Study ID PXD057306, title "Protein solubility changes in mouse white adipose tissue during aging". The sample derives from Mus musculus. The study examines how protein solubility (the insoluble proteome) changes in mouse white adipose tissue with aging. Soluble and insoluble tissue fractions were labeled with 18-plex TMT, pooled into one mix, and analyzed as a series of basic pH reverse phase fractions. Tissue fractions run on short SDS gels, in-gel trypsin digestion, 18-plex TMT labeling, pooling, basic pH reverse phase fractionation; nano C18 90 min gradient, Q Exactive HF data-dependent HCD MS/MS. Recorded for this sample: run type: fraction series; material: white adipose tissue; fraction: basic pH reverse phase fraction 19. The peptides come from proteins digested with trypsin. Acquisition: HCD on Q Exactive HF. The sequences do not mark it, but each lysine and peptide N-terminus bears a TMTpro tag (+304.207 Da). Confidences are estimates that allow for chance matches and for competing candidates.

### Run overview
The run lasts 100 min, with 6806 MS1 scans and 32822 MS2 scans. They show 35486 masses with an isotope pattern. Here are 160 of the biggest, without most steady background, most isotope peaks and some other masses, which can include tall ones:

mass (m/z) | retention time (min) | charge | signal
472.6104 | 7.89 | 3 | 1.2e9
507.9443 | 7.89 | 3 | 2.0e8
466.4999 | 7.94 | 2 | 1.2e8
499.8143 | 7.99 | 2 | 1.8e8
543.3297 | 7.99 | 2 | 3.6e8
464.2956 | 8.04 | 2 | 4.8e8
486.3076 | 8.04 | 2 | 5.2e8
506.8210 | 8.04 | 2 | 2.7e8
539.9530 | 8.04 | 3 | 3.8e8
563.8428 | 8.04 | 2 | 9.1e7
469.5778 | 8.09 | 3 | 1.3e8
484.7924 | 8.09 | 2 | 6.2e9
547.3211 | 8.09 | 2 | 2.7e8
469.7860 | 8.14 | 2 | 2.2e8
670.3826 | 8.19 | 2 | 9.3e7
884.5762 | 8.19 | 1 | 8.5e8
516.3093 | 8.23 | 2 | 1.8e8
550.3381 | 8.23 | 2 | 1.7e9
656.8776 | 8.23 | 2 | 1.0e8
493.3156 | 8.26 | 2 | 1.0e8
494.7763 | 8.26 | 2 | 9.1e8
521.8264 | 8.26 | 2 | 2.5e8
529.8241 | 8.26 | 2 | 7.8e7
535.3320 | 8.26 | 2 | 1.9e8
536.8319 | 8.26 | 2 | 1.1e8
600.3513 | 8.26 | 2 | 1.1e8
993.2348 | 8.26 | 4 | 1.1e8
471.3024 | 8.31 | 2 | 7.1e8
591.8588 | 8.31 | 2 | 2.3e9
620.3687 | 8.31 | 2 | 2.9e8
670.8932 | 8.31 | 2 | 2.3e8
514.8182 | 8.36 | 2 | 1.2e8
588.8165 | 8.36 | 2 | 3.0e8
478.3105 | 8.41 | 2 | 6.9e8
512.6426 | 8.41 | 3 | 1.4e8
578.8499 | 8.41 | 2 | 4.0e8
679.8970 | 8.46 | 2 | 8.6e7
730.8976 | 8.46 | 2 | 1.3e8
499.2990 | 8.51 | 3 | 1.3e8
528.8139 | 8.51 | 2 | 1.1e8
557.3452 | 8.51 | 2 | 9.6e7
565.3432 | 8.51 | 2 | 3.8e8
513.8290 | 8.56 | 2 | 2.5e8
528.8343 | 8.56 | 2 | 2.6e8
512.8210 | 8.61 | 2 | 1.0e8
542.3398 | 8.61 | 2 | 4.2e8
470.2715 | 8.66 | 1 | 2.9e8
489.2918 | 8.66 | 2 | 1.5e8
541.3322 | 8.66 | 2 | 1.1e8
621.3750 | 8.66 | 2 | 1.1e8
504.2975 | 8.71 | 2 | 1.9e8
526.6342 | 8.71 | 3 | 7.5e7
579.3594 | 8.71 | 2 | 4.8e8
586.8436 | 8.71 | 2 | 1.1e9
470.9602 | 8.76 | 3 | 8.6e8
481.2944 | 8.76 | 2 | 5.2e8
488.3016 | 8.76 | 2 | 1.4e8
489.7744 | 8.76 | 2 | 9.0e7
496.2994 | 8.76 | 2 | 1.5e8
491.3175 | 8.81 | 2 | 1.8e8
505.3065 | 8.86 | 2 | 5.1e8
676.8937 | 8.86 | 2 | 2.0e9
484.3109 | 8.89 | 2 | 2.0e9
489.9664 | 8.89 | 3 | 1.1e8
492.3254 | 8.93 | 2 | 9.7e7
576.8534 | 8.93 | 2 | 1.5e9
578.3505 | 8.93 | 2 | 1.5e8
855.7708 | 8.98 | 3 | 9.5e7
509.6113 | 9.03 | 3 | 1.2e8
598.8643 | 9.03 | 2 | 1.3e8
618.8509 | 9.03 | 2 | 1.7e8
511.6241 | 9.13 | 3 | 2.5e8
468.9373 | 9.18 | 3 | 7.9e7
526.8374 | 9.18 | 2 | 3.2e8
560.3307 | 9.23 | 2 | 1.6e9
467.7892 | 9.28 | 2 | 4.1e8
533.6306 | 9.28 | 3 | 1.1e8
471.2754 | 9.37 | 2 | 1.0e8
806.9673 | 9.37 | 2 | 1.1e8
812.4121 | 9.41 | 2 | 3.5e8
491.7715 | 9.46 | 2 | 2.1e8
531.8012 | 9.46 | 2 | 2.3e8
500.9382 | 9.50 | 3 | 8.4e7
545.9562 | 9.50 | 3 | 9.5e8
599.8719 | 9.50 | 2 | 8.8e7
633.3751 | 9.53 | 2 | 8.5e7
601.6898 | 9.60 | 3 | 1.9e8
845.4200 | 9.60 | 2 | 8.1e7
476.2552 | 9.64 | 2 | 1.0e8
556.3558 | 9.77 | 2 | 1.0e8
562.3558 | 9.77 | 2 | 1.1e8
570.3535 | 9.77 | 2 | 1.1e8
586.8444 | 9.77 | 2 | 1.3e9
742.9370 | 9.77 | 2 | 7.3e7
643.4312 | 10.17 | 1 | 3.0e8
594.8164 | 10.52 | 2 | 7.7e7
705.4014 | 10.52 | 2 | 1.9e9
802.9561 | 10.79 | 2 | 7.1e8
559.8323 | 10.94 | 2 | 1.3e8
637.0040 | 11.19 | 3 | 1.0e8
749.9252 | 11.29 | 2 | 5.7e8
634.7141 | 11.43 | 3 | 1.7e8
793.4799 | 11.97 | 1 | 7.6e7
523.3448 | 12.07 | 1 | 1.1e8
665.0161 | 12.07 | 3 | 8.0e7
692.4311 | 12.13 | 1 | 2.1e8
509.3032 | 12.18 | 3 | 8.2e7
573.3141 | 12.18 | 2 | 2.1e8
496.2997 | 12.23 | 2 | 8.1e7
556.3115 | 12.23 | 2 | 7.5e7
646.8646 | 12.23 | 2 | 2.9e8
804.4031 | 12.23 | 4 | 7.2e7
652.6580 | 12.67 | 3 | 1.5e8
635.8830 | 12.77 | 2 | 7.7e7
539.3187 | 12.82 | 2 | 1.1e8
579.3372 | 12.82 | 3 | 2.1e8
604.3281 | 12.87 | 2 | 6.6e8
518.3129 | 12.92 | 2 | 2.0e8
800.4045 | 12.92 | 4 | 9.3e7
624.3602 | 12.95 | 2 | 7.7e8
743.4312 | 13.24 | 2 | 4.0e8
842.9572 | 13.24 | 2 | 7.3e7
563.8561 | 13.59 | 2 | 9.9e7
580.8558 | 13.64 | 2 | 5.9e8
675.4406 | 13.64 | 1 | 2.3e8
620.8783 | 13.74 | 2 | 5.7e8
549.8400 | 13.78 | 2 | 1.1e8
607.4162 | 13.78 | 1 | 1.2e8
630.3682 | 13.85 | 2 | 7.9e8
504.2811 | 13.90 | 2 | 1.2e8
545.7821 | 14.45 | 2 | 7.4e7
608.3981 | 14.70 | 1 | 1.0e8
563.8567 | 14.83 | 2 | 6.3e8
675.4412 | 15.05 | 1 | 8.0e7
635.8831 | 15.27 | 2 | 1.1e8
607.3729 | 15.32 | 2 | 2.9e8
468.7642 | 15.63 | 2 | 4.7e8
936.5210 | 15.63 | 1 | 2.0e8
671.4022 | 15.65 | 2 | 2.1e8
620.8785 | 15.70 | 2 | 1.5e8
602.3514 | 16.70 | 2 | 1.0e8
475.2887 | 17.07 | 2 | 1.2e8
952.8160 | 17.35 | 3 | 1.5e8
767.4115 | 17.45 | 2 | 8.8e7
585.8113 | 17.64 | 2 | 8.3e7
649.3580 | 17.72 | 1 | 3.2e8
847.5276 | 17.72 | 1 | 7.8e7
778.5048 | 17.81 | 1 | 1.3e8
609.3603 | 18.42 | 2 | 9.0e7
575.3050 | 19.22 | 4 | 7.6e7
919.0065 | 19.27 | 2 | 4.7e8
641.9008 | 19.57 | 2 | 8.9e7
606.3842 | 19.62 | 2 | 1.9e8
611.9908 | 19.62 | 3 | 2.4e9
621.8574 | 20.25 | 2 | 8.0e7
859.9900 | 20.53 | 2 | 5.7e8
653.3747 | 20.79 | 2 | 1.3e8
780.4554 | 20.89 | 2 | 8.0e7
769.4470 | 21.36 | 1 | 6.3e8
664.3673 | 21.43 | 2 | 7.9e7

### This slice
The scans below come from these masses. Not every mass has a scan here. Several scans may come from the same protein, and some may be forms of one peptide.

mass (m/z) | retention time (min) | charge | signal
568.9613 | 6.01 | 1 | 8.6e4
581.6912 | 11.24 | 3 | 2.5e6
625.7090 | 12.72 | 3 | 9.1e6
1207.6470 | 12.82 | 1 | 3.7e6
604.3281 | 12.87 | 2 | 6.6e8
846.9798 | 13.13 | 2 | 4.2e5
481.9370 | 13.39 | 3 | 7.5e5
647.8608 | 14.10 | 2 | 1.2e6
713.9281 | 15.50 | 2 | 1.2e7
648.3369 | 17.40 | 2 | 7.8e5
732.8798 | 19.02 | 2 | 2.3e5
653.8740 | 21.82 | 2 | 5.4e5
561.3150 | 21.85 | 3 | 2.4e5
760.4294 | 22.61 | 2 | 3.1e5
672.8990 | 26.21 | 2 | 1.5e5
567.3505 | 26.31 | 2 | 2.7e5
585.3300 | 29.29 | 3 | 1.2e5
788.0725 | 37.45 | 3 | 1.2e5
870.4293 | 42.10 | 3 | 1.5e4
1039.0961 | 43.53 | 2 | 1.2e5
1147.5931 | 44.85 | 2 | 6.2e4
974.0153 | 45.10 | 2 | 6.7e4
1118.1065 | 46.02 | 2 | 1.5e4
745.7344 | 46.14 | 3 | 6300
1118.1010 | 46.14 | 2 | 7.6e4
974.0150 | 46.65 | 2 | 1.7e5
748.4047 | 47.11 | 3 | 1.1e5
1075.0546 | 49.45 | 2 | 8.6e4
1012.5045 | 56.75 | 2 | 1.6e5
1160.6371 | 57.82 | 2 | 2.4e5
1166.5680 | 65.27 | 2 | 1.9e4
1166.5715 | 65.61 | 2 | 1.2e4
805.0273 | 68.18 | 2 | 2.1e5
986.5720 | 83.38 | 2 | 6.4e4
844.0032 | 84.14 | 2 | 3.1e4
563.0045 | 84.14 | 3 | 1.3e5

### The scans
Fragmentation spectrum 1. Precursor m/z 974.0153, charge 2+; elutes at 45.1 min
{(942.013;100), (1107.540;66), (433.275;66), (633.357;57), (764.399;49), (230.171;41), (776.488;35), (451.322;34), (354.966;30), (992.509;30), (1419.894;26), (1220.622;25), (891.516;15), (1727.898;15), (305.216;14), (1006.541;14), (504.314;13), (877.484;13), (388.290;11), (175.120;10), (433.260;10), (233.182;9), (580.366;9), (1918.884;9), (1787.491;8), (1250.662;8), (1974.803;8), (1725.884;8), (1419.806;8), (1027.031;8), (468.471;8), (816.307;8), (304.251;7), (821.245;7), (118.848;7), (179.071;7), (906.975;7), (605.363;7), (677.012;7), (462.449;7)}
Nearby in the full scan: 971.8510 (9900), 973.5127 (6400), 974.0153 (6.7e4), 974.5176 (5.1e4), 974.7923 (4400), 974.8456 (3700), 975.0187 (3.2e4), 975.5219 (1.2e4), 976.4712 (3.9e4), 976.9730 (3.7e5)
Identified fragments: tag ion at 305.22 | b1 at 433.28 | y1 at 451.32 | b2 at 504.31 | y2 at 580.37 | a3 at 605.36 | b3 at 633.36 | b4 at 764.40 | y4-CH4SO at 776.49 | b5 at 877.48 | y5-CH4SO at 891.52 | precursor-CH4SO++ at 942.01 | b6 at 992.51 | y6-CH4SO at 1006.54 | b7 at 1107.54 | b8 at 1220.62 | y8-CH4SO at 1250.66
Peptide: QAEMLDDLM(ox)EK, near certain

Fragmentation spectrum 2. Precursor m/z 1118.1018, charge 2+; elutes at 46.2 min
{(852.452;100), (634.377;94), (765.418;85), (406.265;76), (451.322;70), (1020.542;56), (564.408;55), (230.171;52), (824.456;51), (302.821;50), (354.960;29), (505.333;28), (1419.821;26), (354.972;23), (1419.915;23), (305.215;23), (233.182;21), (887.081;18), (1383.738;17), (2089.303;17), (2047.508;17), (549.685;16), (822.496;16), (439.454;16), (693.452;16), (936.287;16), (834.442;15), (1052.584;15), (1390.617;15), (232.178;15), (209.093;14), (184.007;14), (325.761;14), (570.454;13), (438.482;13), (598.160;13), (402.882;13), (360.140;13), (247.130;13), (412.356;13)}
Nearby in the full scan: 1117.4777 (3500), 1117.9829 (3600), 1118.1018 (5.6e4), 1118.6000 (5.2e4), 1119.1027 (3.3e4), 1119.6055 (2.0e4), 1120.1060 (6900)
Identified fragments: tag ion at 305.22 | internal TEE at 360.14 | b1 at 406.27 | y1 at 451.32 | b2 at 505.33 | y2 at 564.41 | b3 at 634.38 | y3 at 693.45 | b4 at 765.42 | y4 at 822.50 | a5 at 824.46 | b5-H2O at 834.44 | b5 at 852.45 | b7 at 1020.54 | y6 at 1052.58 | y9 at 1383.74
Peptide: TVEMSPAYTEEELK, near certain

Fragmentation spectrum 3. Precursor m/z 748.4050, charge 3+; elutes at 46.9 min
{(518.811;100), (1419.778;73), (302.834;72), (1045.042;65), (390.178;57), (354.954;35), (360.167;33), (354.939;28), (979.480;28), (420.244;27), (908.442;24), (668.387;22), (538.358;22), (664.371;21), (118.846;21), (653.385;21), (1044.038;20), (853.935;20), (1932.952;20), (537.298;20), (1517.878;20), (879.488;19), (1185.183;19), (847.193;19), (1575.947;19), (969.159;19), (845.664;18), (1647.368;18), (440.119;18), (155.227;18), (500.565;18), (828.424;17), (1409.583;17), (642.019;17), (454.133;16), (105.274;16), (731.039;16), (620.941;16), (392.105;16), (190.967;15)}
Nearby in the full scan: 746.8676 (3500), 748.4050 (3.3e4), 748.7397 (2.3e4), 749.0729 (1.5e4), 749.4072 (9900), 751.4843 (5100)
Identified fragments: b1 at 420.24 | y6++ at 518.81 | y2 at 538.36 | y3 at 653.39 | b3 at 664.37 | y9++ at 668.39 | b5 at 908.44 | b6 at 979.48
Peptide: DIMEDAIDNRLDSK, near certain

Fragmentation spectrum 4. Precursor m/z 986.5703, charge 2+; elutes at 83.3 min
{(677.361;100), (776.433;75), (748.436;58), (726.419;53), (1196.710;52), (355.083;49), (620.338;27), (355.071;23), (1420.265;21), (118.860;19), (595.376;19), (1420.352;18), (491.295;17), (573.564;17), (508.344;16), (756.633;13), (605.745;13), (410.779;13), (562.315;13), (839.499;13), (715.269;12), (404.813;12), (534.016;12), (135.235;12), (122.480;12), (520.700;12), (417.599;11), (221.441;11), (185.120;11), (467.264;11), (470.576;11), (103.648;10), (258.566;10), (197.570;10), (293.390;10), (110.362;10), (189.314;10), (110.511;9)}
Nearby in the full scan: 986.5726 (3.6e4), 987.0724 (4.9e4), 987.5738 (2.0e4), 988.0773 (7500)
Identified fragments: b1 at 491.30 | y2 at 508.34 | y3 at 595.38 | b2 at 620.34 | b3 at 677.36 | y4 at 726.42 | a4 at 748.44 | b4 at 776.43 | y5 at 839.50 | y8 at 1196.71
Peptide: WEGVPFILMSGK, near certain

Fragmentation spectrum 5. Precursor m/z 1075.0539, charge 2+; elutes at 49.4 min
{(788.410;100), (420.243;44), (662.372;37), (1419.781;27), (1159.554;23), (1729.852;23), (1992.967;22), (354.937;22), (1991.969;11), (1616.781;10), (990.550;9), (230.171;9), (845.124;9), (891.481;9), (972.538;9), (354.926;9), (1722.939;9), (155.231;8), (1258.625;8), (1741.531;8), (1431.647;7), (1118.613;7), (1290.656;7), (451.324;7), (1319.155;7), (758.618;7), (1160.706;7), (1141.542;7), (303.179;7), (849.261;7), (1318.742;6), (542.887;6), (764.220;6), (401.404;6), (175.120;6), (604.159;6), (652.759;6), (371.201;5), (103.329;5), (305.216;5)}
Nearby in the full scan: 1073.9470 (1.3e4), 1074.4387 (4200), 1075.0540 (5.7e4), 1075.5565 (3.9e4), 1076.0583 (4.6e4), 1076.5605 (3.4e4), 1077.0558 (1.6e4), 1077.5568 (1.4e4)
Identified fragments: y1 at 175.12 | y3 at 303.18 | tag ion at 305.22 | b1 at 420.24 | b3 at 662.37 | y7 at 788.41 | b5 at 891.48 | b6-H2O at 972.54 | b6 at 990.55 | b7 at 1118.61 | y10-H2O at 1141.54 | y10 at 1159.55 | y11 at 1258.63 | y14 at 1616.78 | y15 at 1729.85
Peptide: DIETQVQQDGLWEAGR, near certain

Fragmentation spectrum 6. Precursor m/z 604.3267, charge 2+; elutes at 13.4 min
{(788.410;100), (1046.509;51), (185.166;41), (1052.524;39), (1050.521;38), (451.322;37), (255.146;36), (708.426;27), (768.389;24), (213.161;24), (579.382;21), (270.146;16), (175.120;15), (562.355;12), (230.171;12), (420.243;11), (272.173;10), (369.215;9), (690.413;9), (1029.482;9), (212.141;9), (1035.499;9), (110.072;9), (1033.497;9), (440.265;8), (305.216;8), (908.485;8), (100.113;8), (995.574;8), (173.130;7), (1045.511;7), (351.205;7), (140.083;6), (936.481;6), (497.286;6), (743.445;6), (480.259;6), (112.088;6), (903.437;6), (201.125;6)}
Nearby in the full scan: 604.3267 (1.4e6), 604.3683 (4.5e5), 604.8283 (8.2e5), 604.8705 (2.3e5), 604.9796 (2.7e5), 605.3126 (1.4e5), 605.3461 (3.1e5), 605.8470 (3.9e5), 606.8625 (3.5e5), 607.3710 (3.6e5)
Identified fragments: imm R-NH3 at 112.09 | y1 at 175.12 | y2-NH3 at 255.15 | y2 at 272.17 | tag ion at 305.22 | b1 at 420.24 | y4 at 440.27 | y5-NH3 at 480.26 | y5 at 497.29 | b5 at 768.39 | y8 at 788.41 | a7 at 908.49 | b7 at 936.48
Peptide: DGFSGPAPR, near certain

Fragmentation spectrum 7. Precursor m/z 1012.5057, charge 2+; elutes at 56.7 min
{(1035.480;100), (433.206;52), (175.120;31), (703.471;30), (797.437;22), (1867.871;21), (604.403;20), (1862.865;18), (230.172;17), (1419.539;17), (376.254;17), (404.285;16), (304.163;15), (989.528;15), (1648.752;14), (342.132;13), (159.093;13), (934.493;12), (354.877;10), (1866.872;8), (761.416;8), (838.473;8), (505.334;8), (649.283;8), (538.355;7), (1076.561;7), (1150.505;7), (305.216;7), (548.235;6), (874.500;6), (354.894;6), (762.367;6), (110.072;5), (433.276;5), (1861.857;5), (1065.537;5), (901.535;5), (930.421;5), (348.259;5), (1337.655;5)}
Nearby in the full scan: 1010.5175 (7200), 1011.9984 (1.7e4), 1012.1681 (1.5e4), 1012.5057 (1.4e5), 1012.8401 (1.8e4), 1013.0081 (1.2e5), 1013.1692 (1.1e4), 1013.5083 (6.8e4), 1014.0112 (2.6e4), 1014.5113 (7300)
Identified fragments: imm W at 159.09 | y1 at 175.12 | y2 at 304.16 | tag ion at 305.22 | a1 at 348.26 | b1 at 376.25 | y3 at 433.21 | b2 at 433.28 | y4 at 548.24 | y5 at 649.28 | b5 at 761.42 | y6 at 762.37 | b6 at 874.50 | b7 at 989.53 | y8 at 1035.48 | b8 at 1076.56 | y9 at 1150.51 | y14 at 1648.75
Peptide: AGAEQLDSWLTDEER, near certain

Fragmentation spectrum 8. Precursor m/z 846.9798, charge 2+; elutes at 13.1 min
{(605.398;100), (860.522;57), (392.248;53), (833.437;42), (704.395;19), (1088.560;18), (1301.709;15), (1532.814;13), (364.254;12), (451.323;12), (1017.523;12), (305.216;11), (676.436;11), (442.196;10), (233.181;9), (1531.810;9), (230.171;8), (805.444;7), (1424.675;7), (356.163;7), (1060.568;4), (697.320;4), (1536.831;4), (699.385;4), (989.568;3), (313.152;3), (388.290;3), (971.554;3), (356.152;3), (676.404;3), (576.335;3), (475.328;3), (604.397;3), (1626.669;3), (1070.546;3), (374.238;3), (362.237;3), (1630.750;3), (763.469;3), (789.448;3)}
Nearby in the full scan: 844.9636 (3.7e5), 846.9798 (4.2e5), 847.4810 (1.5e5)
Identified fragments: tag ion at 305.22 | internal PSQ at 313.15 | a1 at 364.25 | b1 at 392.25 | internal PSQE at 442.20 | y1 at 451.32 | b3 at 576.34 | y3 at 605.40 | a4 at 676.40 | y4 at 676.44 | b4 at 704.40 | y5 at 763.47 | a5 at 805.44 | b5 at 833.44 | y6 at 860.52 | y7-H2O at 971.55 | y7 at 989.57 | b7 at 1017.52 | a8 at 1060.57 | b8-H2O at 1070.55 | b8 at 1088.56 | y10 at 1301.71
Peptide: SPSQEPSAPGK, near certain

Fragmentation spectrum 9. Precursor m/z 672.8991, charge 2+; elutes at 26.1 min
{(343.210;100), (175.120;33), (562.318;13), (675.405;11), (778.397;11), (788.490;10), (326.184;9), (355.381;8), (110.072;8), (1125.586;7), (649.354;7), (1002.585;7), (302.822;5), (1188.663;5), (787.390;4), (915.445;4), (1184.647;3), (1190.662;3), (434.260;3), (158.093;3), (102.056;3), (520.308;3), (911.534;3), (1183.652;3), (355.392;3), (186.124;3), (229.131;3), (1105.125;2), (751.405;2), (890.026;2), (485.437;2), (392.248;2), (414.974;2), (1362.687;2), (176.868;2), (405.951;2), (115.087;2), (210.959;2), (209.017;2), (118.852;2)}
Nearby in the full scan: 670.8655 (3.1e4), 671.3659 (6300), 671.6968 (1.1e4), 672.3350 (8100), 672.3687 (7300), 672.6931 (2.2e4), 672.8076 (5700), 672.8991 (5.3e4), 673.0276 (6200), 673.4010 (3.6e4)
Identified fragments: imm E at 102.06 | y1-NH3 at 158.09 | y1 at 175.12 | y2-NH3 at 229.13 | y3-NH3 at 326.18 | y3 at 343.21 | b1 at 434.26 | b3 at 562.32 | b4 at 675.41 | b5 at 788.49 | y9 at 911.53 | b7 at 1002.59
Peptide: EGAIIVDPAR, near certain

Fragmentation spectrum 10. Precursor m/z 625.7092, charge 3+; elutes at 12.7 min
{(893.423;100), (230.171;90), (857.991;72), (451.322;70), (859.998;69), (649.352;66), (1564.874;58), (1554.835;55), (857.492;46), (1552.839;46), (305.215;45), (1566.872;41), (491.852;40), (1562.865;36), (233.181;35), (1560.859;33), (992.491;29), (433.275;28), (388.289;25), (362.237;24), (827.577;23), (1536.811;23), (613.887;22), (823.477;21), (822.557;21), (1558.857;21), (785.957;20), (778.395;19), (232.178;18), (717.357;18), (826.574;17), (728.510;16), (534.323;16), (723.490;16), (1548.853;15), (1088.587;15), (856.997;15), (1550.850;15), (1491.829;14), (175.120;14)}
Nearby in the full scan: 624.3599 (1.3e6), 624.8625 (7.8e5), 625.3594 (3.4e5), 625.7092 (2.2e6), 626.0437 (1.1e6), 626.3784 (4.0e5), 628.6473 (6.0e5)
Identified fragments: tag ion at 305.22 | b1 at 362.24 | b2 at 433.28 | y1 at 451.32 | y3++ at 491.85 | b3 at 534.32 | y5++ at 613.89 | b4 at 649.35 | b5 at 778.40 | b6 at 893.42 | b7 at 992.49
Peptide: GATDEDVKK, near certain

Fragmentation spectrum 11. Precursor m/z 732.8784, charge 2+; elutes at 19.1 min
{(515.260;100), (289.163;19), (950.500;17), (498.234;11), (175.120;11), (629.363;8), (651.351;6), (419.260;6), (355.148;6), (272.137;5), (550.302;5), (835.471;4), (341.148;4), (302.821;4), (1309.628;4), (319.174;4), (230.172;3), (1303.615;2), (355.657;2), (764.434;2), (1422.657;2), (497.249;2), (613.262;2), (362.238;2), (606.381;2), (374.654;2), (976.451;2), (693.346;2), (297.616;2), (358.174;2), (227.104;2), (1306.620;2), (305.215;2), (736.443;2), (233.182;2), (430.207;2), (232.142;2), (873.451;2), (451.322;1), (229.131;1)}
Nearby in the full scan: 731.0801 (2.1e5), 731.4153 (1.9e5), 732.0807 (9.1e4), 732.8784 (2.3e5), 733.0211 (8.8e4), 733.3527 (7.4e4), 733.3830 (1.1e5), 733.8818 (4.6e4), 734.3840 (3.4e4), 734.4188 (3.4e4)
Identified fragments: y1 at 175.12 | internal PE at 227.10 | y2-NH3 at 272.14 | y2 at 289.16 | tag ion at 305.22 | internal PEN at 341.15 | b1 at 419.26 | y4-H2O at 497.25 | y4-NH3 at 498.23 | y4 at 515.26 | b2 at 550.30 | y5-NH3 at 613.26 | b3 at 651.35 | a4 at 736.44 | b4 at 764.43 | b5 at 835.47 | b6 at 950.50
Peptide: NMTLADPENR, near certain

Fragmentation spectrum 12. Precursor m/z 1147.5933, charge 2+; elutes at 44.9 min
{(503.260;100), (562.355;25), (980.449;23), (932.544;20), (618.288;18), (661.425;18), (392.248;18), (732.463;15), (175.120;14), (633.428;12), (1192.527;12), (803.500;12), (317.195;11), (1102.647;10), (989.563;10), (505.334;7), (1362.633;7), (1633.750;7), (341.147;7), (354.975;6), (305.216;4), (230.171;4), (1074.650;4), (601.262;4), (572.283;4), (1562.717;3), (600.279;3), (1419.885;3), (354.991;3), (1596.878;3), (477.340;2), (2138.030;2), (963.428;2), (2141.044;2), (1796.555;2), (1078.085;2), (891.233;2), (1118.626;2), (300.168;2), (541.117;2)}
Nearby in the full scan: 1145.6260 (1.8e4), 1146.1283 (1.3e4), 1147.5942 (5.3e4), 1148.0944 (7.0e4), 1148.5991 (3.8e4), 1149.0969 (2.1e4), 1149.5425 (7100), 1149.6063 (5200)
Identified fragments: y1 at 175.12 | y3-NH3 at 300.17 | tag ion at 305.22 | y3 at 317.20 | internal PDQ at 341.15 | b1 at 392.25 | a2 at 477.34 | y5 at 503.26 | b2 at 505.33 | b3 at 562.36 | y6-H2O at 600.28 | y6-NH3 at 601.26 | y6 at 618.29 | a4 at 633.43 | b4 at 661.43 | b5 at 732.46 | b6 at 803.50 | b7 at 932.54 | y9-NH3 at 963.43 | y9 at 980.45 | b8 at 989.56 | a9 at 1074.65 | b9 at 1102.65 | y11 at 1192.53 | y13 at 1362.63 | y15 at 1562.72 | y16 at 1633.75
Peptide: SLGVAAEGLPDQYADGEAAR, near certain

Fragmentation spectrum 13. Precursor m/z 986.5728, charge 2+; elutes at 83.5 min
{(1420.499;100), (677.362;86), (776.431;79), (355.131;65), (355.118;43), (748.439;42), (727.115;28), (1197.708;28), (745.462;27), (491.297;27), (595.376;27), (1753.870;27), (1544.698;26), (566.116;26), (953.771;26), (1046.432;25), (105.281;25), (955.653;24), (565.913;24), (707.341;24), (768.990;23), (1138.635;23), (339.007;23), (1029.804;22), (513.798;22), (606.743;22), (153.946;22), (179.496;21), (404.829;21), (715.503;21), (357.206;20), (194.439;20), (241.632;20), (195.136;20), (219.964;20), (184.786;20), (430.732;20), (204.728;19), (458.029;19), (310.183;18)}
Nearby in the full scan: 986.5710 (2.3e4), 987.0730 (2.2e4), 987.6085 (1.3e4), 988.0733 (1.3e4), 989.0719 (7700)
The same precursor as scan 4 and at about the same time. The peaks in common include scan 4's b1, b3, b4 and y3.
Identified fragments: b1 at 491.30 | y3 at 595.38 | b3 at 677.36 | b4 at 776.43
Peptide: WEGVPFILMSGK, very likely

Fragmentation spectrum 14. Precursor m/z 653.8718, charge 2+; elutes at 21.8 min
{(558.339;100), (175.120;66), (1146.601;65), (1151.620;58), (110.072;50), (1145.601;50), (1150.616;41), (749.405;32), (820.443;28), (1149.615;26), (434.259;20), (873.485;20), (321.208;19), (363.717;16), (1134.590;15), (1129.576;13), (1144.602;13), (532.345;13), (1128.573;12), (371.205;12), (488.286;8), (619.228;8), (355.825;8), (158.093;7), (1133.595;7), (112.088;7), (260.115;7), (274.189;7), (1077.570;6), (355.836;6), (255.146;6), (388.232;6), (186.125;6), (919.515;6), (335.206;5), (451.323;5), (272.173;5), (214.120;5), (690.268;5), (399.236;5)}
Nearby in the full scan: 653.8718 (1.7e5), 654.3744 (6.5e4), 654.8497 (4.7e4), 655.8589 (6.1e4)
Identified fragments: imm R-NH3 at 112.09 | y1-NH3 at 158.09 | y1 at 175.12 | y2 at 274.19 | y3-NH3 at 371.21 | y3 at 388.23 | b1 at 434.26 | y5 at 558.34 | b4 at 749.41 | b5 at 820.44 | y8 at 873.49 | b6 at 919.52
Peptide: ELSDAVNVR, near certain

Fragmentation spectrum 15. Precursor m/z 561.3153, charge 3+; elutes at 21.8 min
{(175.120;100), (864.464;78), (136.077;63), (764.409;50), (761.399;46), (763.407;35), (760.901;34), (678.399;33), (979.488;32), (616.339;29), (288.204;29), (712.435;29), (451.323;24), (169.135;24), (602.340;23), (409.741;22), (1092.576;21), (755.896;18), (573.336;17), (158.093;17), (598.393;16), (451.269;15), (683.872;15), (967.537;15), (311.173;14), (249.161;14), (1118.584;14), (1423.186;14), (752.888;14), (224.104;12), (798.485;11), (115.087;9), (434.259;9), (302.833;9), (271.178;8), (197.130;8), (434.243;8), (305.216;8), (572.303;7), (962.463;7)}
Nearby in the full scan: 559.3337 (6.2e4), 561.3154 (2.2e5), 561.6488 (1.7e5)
Identified fragments: imm Y at 136.08 | y1-NH3 at 158.09 | y1 at 175.12 | y2-NH3 at 271.18 | y2 at 288.20 | tag ion at 305.22 | b4++ at 409.74 | y3-NH3 at 434.24 | b1 at 434.26 | y3 at 451.27 | b2-NH3 at 573.34 | b8++ at 616.34 | y5 at 678.40 | y7 at 864.46 | y8-NH3 at 962.46 | y8 at 979.49 | y9 at 1092.58 | b7 at 1118.58
Peptide: ERLDGENIYIR, near certain

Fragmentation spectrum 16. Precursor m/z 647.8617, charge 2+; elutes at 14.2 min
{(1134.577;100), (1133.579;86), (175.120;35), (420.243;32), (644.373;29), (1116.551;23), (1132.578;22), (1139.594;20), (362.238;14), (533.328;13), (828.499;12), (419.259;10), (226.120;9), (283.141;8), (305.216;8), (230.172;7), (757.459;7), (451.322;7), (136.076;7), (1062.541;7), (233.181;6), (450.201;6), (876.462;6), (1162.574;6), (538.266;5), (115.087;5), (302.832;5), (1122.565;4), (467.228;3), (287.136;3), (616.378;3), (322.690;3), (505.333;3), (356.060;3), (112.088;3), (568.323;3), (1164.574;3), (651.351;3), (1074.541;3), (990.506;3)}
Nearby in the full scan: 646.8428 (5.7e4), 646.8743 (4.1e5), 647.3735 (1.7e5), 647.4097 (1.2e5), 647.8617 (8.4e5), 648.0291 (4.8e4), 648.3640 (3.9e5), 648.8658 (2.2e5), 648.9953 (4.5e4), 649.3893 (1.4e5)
Identified fragments: imm R-NH3 at 112.09 | imm Y at 136.08 | y1 at 175.12 | internal GPQ at 283.14 | y2-NH3 at 287.14 | tag ion at 305.22 | b1 at 362.24 | b2 at 419.26 | y3-NH3 at 450.20 | y3 at 467.23 | y4 at 538.27 | a4 at 616.38 | b4 at 644.37 | y5 at 651.35 | b5 at 757.46 | b6 at 828.50 | y7 at 876.46
Peptide: GGPQIAYER, near certain

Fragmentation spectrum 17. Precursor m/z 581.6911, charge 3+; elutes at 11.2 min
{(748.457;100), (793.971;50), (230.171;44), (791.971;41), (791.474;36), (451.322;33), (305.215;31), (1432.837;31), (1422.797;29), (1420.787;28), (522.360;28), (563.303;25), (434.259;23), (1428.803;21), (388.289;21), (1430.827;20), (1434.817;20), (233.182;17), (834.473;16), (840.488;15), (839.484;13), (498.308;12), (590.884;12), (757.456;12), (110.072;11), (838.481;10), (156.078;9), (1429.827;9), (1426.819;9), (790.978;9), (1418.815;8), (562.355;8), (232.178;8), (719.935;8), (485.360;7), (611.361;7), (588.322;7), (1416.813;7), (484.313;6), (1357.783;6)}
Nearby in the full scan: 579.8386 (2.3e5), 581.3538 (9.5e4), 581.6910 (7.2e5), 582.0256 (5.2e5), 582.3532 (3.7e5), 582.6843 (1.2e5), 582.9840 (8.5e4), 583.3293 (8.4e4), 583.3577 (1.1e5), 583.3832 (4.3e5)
Identified fragments: tag ion at 305.22 | b1 at 434.26 | y1 at 451.32 | b3++ at 498.31 | y2 at 522.36 | b2 at 563.30 | y5++ at 590.88 | b5++ at 611.36 | y4 at 748.46
Peptide: EEKPEAK, near certain

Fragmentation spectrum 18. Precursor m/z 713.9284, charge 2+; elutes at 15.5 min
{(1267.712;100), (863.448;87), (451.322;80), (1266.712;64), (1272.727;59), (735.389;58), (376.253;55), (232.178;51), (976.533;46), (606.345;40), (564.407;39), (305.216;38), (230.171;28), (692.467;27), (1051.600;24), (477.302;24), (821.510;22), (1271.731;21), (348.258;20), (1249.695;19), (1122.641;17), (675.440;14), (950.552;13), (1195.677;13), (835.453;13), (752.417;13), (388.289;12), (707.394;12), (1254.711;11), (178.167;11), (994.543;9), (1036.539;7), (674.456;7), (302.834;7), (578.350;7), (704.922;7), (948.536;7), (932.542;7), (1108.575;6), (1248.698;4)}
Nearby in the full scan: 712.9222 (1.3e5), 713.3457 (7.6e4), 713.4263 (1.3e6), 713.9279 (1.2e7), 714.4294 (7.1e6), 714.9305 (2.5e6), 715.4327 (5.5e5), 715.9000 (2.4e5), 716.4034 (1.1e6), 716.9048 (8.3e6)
Identified fragments: tag ion at 305.22 | a1 at 348.26 | b1 at 376.25 | y1 at 451.32 | b2 at 477.30 | y2 at 564.41 | a3 at 578.35 | b3 at 606.35 | y3-H2O at 674.46 | y3-NH3 at 675.44 | y3 at 692.47 | precursor-H2O++ at 704.92 | a4 at 707.39 | b4 at 735.39 | y4 at 821.51 | a5 at 835.45 | b5 at 863.45 | y5-H2O at 932.54 | a6 at 948.54 | y5 at 950.55 | b6 at 976.53 | y6 at 1051.60
Peptide: ATEEQLK, near certain

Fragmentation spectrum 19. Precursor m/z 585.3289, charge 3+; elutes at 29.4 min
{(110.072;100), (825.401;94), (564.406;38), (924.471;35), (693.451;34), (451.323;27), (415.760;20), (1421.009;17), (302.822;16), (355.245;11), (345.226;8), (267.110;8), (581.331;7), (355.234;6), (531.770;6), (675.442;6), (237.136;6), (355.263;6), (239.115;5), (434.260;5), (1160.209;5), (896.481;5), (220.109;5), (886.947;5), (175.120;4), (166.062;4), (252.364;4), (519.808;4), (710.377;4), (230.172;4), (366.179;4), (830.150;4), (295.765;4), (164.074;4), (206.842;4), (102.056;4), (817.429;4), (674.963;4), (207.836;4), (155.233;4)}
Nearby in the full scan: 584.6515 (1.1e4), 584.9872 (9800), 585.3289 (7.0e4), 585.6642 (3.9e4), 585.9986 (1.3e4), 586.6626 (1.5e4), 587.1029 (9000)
Identified fragments: imm E at 102.06 | imm H at 110.07 | internal VH at 237.14 | internal HE-CO at 239.12 | internal HE at 267.11 | internal VHE at 366.18 | y4++ at 415.76 | b1 at 434.26 | y1 at 451.32 | y2 at 564.41 | b2 at 581.33 | y3-H2O at 675.44 | y3 at 693.45 | b3 at 710.38 | b4 at 825.40 | a5 at 896.48 | b5 at 924.47
Peptide: EFEDVHELK, near certain

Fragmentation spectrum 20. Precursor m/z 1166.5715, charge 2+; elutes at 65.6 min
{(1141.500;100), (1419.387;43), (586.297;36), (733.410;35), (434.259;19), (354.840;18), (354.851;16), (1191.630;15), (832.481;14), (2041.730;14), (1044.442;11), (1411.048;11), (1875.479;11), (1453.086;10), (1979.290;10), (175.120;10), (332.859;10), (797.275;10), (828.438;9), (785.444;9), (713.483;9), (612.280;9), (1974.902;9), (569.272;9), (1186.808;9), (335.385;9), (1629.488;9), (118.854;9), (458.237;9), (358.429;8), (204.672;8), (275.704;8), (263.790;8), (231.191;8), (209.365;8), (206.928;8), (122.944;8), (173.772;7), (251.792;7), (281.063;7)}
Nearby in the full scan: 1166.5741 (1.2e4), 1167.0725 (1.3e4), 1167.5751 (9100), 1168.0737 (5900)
Identified fragments: y1 at 175.12 | b1 at 434.26 | y4 at 458.24 | y5-NH3 at 569.27 | y5 at 586.30 | b4 at 733.41 | b5 at 832.48 | y9 at 1044.44 | y10 at 1141.50 | b8 at 1191.63
Peptide: ELADVLMDPPMDDQPGER, very likely

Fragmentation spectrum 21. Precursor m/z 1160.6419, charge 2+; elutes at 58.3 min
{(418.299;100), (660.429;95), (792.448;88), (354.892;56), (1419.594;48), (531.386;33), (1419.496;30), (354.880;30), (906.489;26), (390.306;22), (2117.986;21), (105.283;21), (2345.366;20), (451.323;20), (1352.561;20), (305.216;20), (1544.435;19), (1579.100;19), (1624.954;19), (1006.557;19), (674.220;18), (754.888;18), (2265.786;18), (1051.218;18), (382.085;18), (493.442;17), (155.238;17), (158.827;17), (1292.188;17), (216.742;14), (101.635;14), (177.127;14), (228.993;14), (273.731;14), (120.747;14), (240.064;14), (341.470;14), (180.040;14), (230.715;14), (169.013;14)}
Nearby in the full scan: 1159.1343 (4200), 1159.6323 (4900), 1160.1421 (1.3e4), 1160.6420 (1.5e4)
Identified fragments: tag ion at 305.22 | a1 at 390.31 | b1 at 418.30 | y1 at 451.32 | b2 at 531.39 | b3 at 660.43 | y4 at 792.45 | y5 at 906.49
Peptide: LLEPEDVDVVNPDEK isolated at M+1, likely

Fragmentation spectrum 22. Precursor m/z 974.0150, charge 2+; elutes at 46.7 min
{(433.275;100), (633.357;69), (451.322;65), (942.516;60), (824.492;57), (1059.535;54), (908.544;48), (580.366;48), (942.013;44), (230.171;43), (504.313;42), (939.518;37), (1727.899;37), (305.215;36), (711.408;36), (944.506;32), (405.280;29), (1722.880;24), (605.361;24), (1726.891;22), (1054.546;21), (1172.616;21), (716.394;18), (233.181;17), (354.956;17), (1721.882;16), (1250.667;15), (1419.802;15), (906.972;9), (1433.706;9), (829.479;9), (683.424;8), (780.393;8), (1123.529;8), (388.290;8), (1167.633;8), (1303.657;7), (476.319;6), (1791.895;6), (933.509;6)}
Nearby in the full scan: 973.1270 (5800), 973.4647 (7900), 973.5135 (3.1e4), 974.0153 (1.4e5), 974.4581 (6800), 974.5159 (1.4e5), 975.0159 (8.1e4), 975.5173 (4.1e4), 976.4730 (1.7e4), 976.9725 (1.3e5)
Same precursor as scan 1, but 2 min later. A modification may sit on another residue here, which would move the fragments between the two sites. Shared peaks include scan 1's b1, b2, b3, y1 and y2.
Identified fragments: tag ion at 305.22 | a1 at 405.28 | b1 at 433.28 | y1 at 451.32 | a2 at 476.32 | b2 at 504.31 | y2 at 580.37 | a3 at 605.36 | b3 at 633.36 | y3 at 711.41 | b4-CH4SO at 716.39 | b4 at 780.39 | y4 at 824.49 | b5-CH4SO at 829.48 | y5 at 939.52 | precursor-CH4SO++ at 942.01 | precursor-CH4SO++ isotope at 942.52 | b6-CH4SO at 944.51 | y6 at 1054.55 | b7-CH4SO at 1059.54 | b7 at 1123.53 | y7 at 1167.63 | b8-CH4SO at 1172.62 | y8-CH4SO at 1250.67 | b9-CH4SO at 1303.66
Peptide: QAEM(ox)LDDLMEK, near certain

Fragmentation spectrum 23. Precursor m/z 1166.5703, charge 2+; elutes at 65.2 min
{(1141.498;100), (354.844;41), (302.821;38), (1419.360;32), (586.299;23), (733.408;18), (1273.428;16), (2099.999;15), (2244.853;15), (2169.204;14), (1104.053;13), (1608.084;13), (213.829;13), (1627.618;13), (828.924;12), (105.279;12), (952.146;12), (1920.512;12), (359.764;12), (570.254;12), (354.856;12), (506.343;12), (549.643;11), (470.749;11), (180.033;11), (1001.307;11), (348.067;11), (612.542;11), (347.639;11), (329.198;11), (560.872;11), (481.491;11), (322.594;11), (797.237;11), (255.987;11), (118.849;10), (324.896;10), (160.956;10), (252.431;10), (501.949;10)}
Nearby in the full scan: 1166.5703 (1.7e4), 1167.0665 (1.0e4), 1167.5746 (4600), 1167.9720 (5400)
The same precursor as scan 20 and at about the same time. The peaks in common include scan 20's b4, y5 and y10.
Identified fragments: y5 at 586.30 | b4 at 733.41 | y10 at 1141.50
Peptide: ELADVLMDPPMDDQPGER, toss-up

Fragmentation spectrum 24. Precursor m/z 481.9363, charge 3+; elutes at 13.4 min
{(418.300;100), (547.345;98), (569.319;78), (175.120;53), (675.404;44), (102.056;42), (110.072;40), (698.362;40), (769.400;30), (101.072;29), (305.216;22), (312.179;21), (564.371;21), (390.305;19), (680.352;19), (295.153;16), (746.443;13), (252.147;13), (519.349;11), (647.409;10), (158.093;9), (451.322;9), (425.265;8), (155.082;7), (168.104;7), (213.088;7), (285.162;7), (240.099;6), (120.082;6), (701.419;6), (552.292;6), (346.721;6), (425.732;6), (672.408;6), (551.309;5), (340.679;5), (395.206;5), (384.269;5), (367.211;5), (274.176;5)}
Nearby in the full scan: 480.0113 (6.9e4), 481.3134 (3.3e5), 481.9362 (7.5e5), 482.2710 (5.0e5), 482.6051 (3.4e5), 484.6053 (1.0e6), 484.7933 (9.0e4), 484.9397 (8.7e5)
Identified fragments: imm Q at 101.07 | imm E at 102.06 | imm H at 110.07 | y1-NH3 at 158.09 | y1 at 175.12 | y5++ at 285.16 | y2-NH3 at 295.15 | tag ion at 305.22 | y2 at 312.18 | y6-H2O++ at 340.68 | a1 at 390.31 | internal SGLH at 395.21 | b1 at 418.30 | y3 at 425.27 | a2 at 519.35 | b2 at 547.35 | y5-H2O at 551.31 | y5-NH3 at 552.29 | y5 at 569.32 | a3 at 647.41 | b3 at 675.40 | y6-H2O at 680.35 | y6 at 698.36 | b4 at 746.44 | y7 at 769.40
Peptide: LEQAESGLHR, near certain

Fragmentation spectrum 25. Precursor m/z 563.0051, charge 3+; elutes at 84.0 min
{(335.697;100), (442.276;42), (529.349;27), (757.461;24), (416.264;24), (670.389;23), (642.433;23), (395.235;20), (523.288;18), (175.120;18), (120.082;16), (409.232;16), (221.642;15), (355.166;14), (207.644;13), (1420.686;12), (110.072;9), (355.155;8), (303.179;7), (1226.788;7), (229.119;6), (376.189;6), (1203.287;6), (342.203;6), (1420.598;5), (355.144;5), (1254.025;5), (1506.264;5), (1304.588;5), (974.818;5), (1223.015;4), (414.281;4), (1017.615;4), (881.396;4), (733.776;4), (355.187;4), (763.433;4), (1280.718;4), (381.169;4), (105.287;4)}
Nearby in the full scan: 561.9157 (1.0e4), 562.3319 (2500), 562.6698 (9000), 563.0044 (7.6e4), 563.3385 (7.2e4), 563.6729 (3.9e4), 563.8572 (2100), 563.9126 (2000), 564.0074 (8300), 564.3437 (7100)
Identified fragments: imm H at 110.07 | imm F at 120.08 | y1 at 175.12 | b1++ at 221.64 | internal LD at 229.12 | y3 at 303.18 | b3++ at 335.70 | internal LDI at 342.20 | internal LDF at 376.19 | b4++ at 409.23 | a1 at 414.28 | y4 at 416.26 | b1 at 442.28 | b6++ at 523.29 | y5 at 529.35 | y6 at 642.43 | b3 at 670.39 | y7 at 757.46 | y9 at 1017.62
Peptide: HLDFLDILLGAR, near certain

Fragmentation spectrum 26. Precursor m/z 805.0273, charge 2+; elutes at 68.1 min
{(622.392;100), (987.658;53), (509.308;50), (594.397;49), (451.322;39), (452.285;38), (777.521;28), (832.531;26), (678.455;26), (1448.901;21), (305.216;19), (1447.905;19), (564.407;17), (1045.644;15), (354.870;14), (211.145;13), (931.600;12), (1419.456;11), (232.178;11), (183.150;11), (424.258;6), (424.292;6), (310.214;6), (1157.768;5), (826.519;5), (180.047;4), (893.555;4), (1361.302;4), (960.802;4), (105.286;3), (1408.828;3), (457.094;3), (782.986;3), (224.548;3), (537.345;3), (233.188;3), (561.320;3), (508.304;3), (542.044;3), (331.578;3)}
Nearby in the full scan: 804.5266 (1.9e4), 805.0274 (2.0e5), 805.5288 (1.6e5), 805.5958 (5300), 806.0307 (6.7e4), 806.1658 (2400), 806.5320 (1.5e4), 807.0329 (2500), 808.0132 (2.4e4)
Identified fragments: internal LP-CO at 183.15 | internal LP at 211.15 | tag ion at 305.22 | internal PIV at 310.21 | internal PIVN at 424.26 | a1 at 424.29 | y1 at 451.32 | b1 at 452.29 | b2 at 509.31 | internal PIVNL at 537.35 | y2 at 564.41 | a3 at 594.40 | b3 at 622.39 | y3 at 678.46 | y4 at 777.52 | b5 at 832.53 | b6 at 931.60 | y6 at 987.66 | b7 at 1045.64 | y8 at 1157.77
Peptide: FGLPIVNLK, near certain

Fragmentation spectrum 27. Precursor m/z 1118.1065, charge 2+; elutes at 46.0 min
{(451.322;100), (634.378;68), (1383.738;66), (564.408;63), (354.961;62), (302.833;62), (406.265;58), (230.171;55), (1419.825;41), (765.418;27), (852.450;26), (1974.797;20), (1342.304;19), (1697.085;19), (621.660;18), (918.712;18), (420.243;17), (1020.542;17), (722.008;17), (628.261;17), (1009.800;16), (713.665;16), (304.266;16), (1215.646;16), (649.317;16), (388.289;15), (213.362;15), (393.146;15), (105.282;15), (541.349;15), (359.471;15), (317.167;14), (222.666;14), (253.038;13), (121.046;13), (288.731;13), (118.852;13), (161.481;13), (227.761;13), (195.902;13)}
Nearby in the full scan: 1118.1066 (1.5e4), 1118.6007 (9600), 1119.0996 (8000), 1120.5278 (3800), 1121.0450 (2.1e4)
The same precursor as scan 2 and at about the same time. The peaks in common include scan 2's b1, b3, b4, b5, b7, y1, y2 and y9.
Identified fragments: b1 at 406.27 | y1 at 451.32 | y2 at 564.41 | b3 at 634.38 | b4 at 765.42 | b5 at 852.45 | b7 at 1020.54 | y7 at 1215.65 | y9 at 1383.74
Peptide: TVEMSPAYTEEELK, very likely

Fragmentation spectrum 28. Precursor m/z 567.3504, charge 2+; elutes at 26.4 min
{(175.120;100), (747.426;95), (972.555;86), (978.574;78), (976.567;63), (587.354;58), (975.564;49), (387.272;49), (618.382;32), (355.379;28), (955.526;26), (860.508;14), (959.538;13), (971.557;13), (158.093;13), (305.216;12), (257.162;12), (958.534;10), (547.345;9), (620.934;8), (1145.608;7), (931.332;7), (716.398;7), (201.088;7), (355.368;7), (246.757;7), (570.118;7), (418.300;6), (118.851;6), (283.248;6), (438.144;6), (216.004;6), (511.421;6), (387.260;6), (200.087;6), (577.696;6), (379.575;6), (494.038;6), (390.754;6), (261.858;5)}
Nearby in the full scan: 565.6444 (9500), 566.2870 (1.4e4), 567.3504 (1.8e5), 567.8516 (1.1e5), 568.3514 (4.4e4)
Identified fragments: y1-NH3 at 158.09 | y1 at 175.12 | internal EA at 201.09 | y2-NH3 at 257.16 | tag ion at 305.22 | y3 at 387.27 | b1 at 418.30 | b2 at 547.35 | y5 at 587.35 | b3 at 618.38 | y6 at 716.40 | b4 at 747.43 | b5 at 860.51
Peptide: LEAEIVR, near certain

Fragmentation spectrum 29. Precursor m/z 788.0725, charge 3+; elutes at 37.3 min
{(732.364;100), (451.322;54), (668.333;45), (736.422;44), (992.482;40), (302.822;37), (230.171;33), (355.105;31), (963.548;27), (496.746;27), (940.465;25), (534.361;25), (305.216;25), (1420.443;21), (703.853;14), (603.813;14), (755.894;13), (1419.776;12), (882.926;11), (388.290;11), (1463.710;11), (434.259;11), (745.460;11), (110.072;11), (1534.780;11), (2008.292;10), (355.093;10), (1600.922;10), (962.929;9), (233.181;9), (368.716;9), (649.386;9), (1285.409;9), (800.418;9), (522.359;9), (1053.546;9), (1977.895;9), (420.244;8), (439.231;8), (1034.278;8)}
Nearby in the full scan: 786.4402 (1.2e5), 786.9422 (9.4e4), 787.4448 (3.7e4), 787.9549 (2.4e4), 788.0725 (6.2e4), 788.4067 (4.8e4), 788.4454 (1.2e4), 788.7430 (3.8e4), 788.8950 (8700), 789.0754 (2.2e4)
Identified fragments: tag ion at 305.22 | b1 at 420.24 | b4++ at 439.23 | y1 at 451.32 | b5++ at 496.75 | y2-CH4SO at 534.36 | b7++ at 603.81 | y3-CH4SO at 649.39 | b8++ at 668.33 | b9++ at 703.85 | b10++ at 732.36 | y4-CH4SO at 736.42 | y4 at 800.42 | b13++ at 882.93 | y7-CH4SO at 963.55 | b5 at 992.48 | b10 at 1463.71
Peptide: DRWDDLTEAGVSDM(ox)K, near certain

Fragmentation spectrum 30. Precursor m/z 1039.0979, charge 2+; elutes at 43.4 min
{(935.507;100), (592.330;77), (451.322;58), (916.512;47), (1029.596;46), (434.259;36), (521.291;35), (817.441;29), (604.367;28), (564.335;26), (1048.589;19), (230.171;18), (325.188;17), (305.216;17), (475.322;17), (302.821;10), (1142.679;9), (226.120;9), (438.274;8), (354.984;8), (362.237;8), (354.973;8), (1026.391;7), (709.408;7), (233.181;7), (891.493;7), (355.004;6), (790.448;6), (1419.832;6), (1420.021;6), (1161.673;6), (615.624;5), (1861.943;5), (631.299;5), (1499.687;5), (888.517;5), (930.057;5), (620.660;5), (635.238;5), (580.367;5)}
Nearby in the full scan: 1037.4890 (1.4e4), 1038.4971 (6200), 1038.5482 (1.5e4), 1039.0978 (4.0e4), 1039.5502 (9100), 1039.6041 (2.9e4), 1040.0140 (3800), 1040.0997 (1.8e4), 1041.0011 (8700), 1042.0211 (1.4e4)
Identified fragments: internal PQ at 226.12 | tag ion at 305.22 | internal PQV at 325.19 | b1 at 434.26 | internal PQVL at 438.27 | y1 at 451.32 | b2 at 521.29 | a3 at 564.34 | y2 at 580.37 | b3 at 592.33 | y3 at 709.41 | b5 at 817.44 | a6 at 888.52 | b6 at 916.51 | y5 at 935.51 | b7 at 1029.60 | y6 at 1048.59 | b8 at 1142.68 | y7 at 1161.67
Peptide: ESAPQVLLPEEEK, near certain

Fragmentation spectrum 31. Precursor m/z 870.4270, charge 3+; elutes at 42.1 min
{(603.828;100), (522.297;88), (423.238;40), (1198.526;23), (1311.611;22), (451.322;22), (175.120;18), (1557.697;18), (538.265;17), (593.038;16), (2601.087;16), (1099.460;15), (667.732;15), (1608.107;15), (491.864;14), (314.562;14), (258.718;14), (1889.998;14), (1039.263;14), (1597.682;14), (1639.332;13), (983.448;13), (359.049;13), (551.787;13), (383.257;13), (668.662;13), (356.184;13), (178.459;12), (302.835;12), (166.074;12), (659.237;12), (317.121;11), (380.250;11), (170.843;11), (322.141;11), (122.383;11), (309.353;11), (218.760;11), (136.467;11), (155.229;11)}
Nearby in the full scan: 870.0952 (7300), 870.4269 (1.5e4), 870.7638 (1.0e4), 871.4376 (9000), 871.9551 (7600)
Identified fragments: y1 at 175.12 | y3 at 423.24 | y4 at 538.27 | y9 at 1099.46 | y10 at 1198.53 | y11 at 1311.61
Peptide: NNIDQM(ox)VYIVTEDTDDFTR, very likely

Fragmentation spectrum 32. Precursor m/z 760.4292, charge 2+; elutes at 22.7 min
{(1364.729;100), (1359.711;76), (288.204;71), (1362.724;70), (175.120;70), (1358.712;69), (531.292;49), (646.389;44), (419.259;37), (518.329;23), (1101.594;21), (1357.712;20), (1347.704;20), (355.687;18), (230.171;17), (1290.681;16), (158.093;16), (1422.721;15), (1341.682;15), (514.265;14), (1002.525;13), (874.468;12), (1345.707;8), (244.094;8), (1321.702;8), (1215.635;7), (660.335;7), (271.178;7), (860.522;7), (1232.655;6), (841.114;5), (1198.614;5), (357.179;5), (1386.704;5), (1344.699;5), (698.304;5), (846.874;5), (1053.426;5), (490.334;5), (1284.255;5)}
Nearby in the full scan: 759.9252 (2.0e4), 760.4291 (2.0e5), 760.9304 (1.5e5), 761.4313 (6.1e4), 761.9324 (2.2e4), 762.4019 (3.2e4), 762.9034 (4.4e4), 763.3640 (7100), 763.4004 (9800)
Identified fragments: y1-NH3 at 158.09 | y1 at 175.12 | internal EN at 244.09 | y2-NH3 at 271.18 | y2 at 288.20 | internal NEI at 357.18 | b1 at 419.26 | a2 at 490.33 | y4-NH3 at 514.27 | b2 at 518.33 | y4 at 531.29 | b3 at 646.39 | y5 at 660.34 | b5 at 860.52 | y7 at 874.47 | y8 at 1002.53 | y9 at 1101.59 | b8-NH3 at 1215.64 | b8 at 1232.66
Peptide: NVQLTENEIR, near certain

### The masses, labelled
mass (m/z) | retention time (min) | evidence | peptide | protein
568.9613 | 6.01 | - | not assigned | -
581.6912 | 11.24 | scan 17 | EEKPEAK | Hdac1
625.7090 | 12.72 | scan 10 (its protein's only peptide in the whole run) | GATDEDVKK | Dnajb4 (rests on one peptide)
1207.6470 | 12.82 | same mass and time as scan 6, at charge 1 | DGFSGPAPR | Ighm
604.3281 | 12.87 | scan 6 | DGFSGPAPR | Ighm
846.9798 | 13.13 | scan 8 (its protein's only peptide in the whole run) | SPSQEPSAPGK | Eif3b (rests on one peptide)
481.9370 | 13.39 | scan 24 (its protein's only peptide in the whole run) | LEQAESGLHR | Arhgef40 (rests on one peptide)
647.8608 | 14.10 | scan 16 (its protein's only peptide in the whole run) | GGPQIAYER | Wwp1 (rests on one peptide)
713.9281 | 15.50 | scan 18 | ATEEQLK | ALB of Bos taurus (or a close relative), a contaminant
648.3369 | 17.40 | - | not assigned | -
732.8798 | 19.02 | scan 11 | NMTLADPENR | Sntb1
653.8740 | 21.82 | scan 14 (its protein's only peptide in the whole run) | ELSDAVNVR | Tax1bp1 (rests on one peptide)
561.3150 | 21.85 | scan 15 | ERLDGENIYIR | Epb41
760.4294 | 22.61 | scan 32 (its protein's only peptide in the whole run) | NVQLTENEIR | Ppp1ca (rests on one peptide)
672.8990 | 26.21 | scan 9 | EGAIIVDPAR | Unc45a
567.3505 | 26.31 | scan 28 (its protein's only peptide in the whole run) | LEAEIVR | Sgpl1 (rests on one peptide)
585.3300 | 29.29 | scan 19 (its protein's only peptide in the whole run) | EFEDVHELK | Lrrc17 (rests on one peptide)
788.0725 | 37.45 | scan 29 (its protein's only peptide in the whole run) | DRWDDLTEAGVSDM(ox)K | Podxl (rests on one peptide)
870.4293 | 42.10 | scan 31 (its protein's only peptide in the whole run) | NNIDQM(ox)VYIVTEDTDDFTR | Plscr4 (rests on one peptide)
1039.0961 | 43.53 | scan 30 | ESAPQVLLPEEEK | Arhgef7
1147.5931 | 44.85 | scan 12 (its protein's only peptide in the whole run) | SLGVAAEGLPDQYADGEAAR | Gnmt (rests on one peptide)
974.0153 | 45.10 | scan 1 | QAEMLDDLM(ox)EK | Ak2
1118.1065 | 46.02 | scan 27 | TVEMSPAYTEEELK | Nucb1
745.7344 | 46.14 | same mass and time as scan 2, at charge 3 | TVEMSPAYTEEELK | Nucb1
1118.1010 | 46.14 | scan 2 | TVEMSPAYTEEELK | Nucb1
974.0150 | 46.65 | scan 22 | QAEM(ox)LDDLMEK | Ak2
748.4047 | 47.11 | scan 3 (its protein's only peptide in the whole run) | DIMEDAIDNRLDSK | Stxbp3 (rests on one peptide)
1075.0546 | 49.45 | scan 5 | DIETQVQQDGLWEAGR | H6pd
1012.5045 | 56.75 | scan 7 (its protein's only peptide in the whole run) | AGAEQLDSWLTDEER | Tradd (rests on one peptide)
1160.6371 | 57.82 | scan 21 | LLEPEDVDVVNPDEK isolated at M+1 (uncertain) | -
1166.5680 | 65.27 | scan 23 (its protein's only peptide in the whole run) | ELADVLMDPPMDDQPGER (uncertain) | Rabgap1, if the peptide is right (rests on one peptide)
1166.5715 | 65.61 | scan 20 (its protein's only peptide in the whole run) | ELADVLMDPPMDDQPGER | Rabgap1 (rests on one peptide)
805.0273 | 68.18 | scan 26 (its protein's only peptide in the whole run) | FGLPIVNLK | Col15a1 (rests on one peptide)
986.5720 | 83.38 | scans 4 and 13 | WEGVPFILMSGK | H6pd
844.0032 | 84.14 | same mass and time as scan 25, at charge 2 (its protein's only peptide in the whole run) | HLDFLDILLGAR | Cyp4b1 (rests on one peptide)
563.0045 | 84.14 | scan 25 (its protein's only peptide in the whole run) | HLDFLDILLGAR | Cyp4b1 (rests on one peptide)

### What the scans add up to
- Scans 4, 5 and 13: 2 peptides of GDH/6PGL endoplasmic bifunctional protein (H6pd, Q8CFX1). These scans cover residues 120-135 and 346-357 of its 789 residues.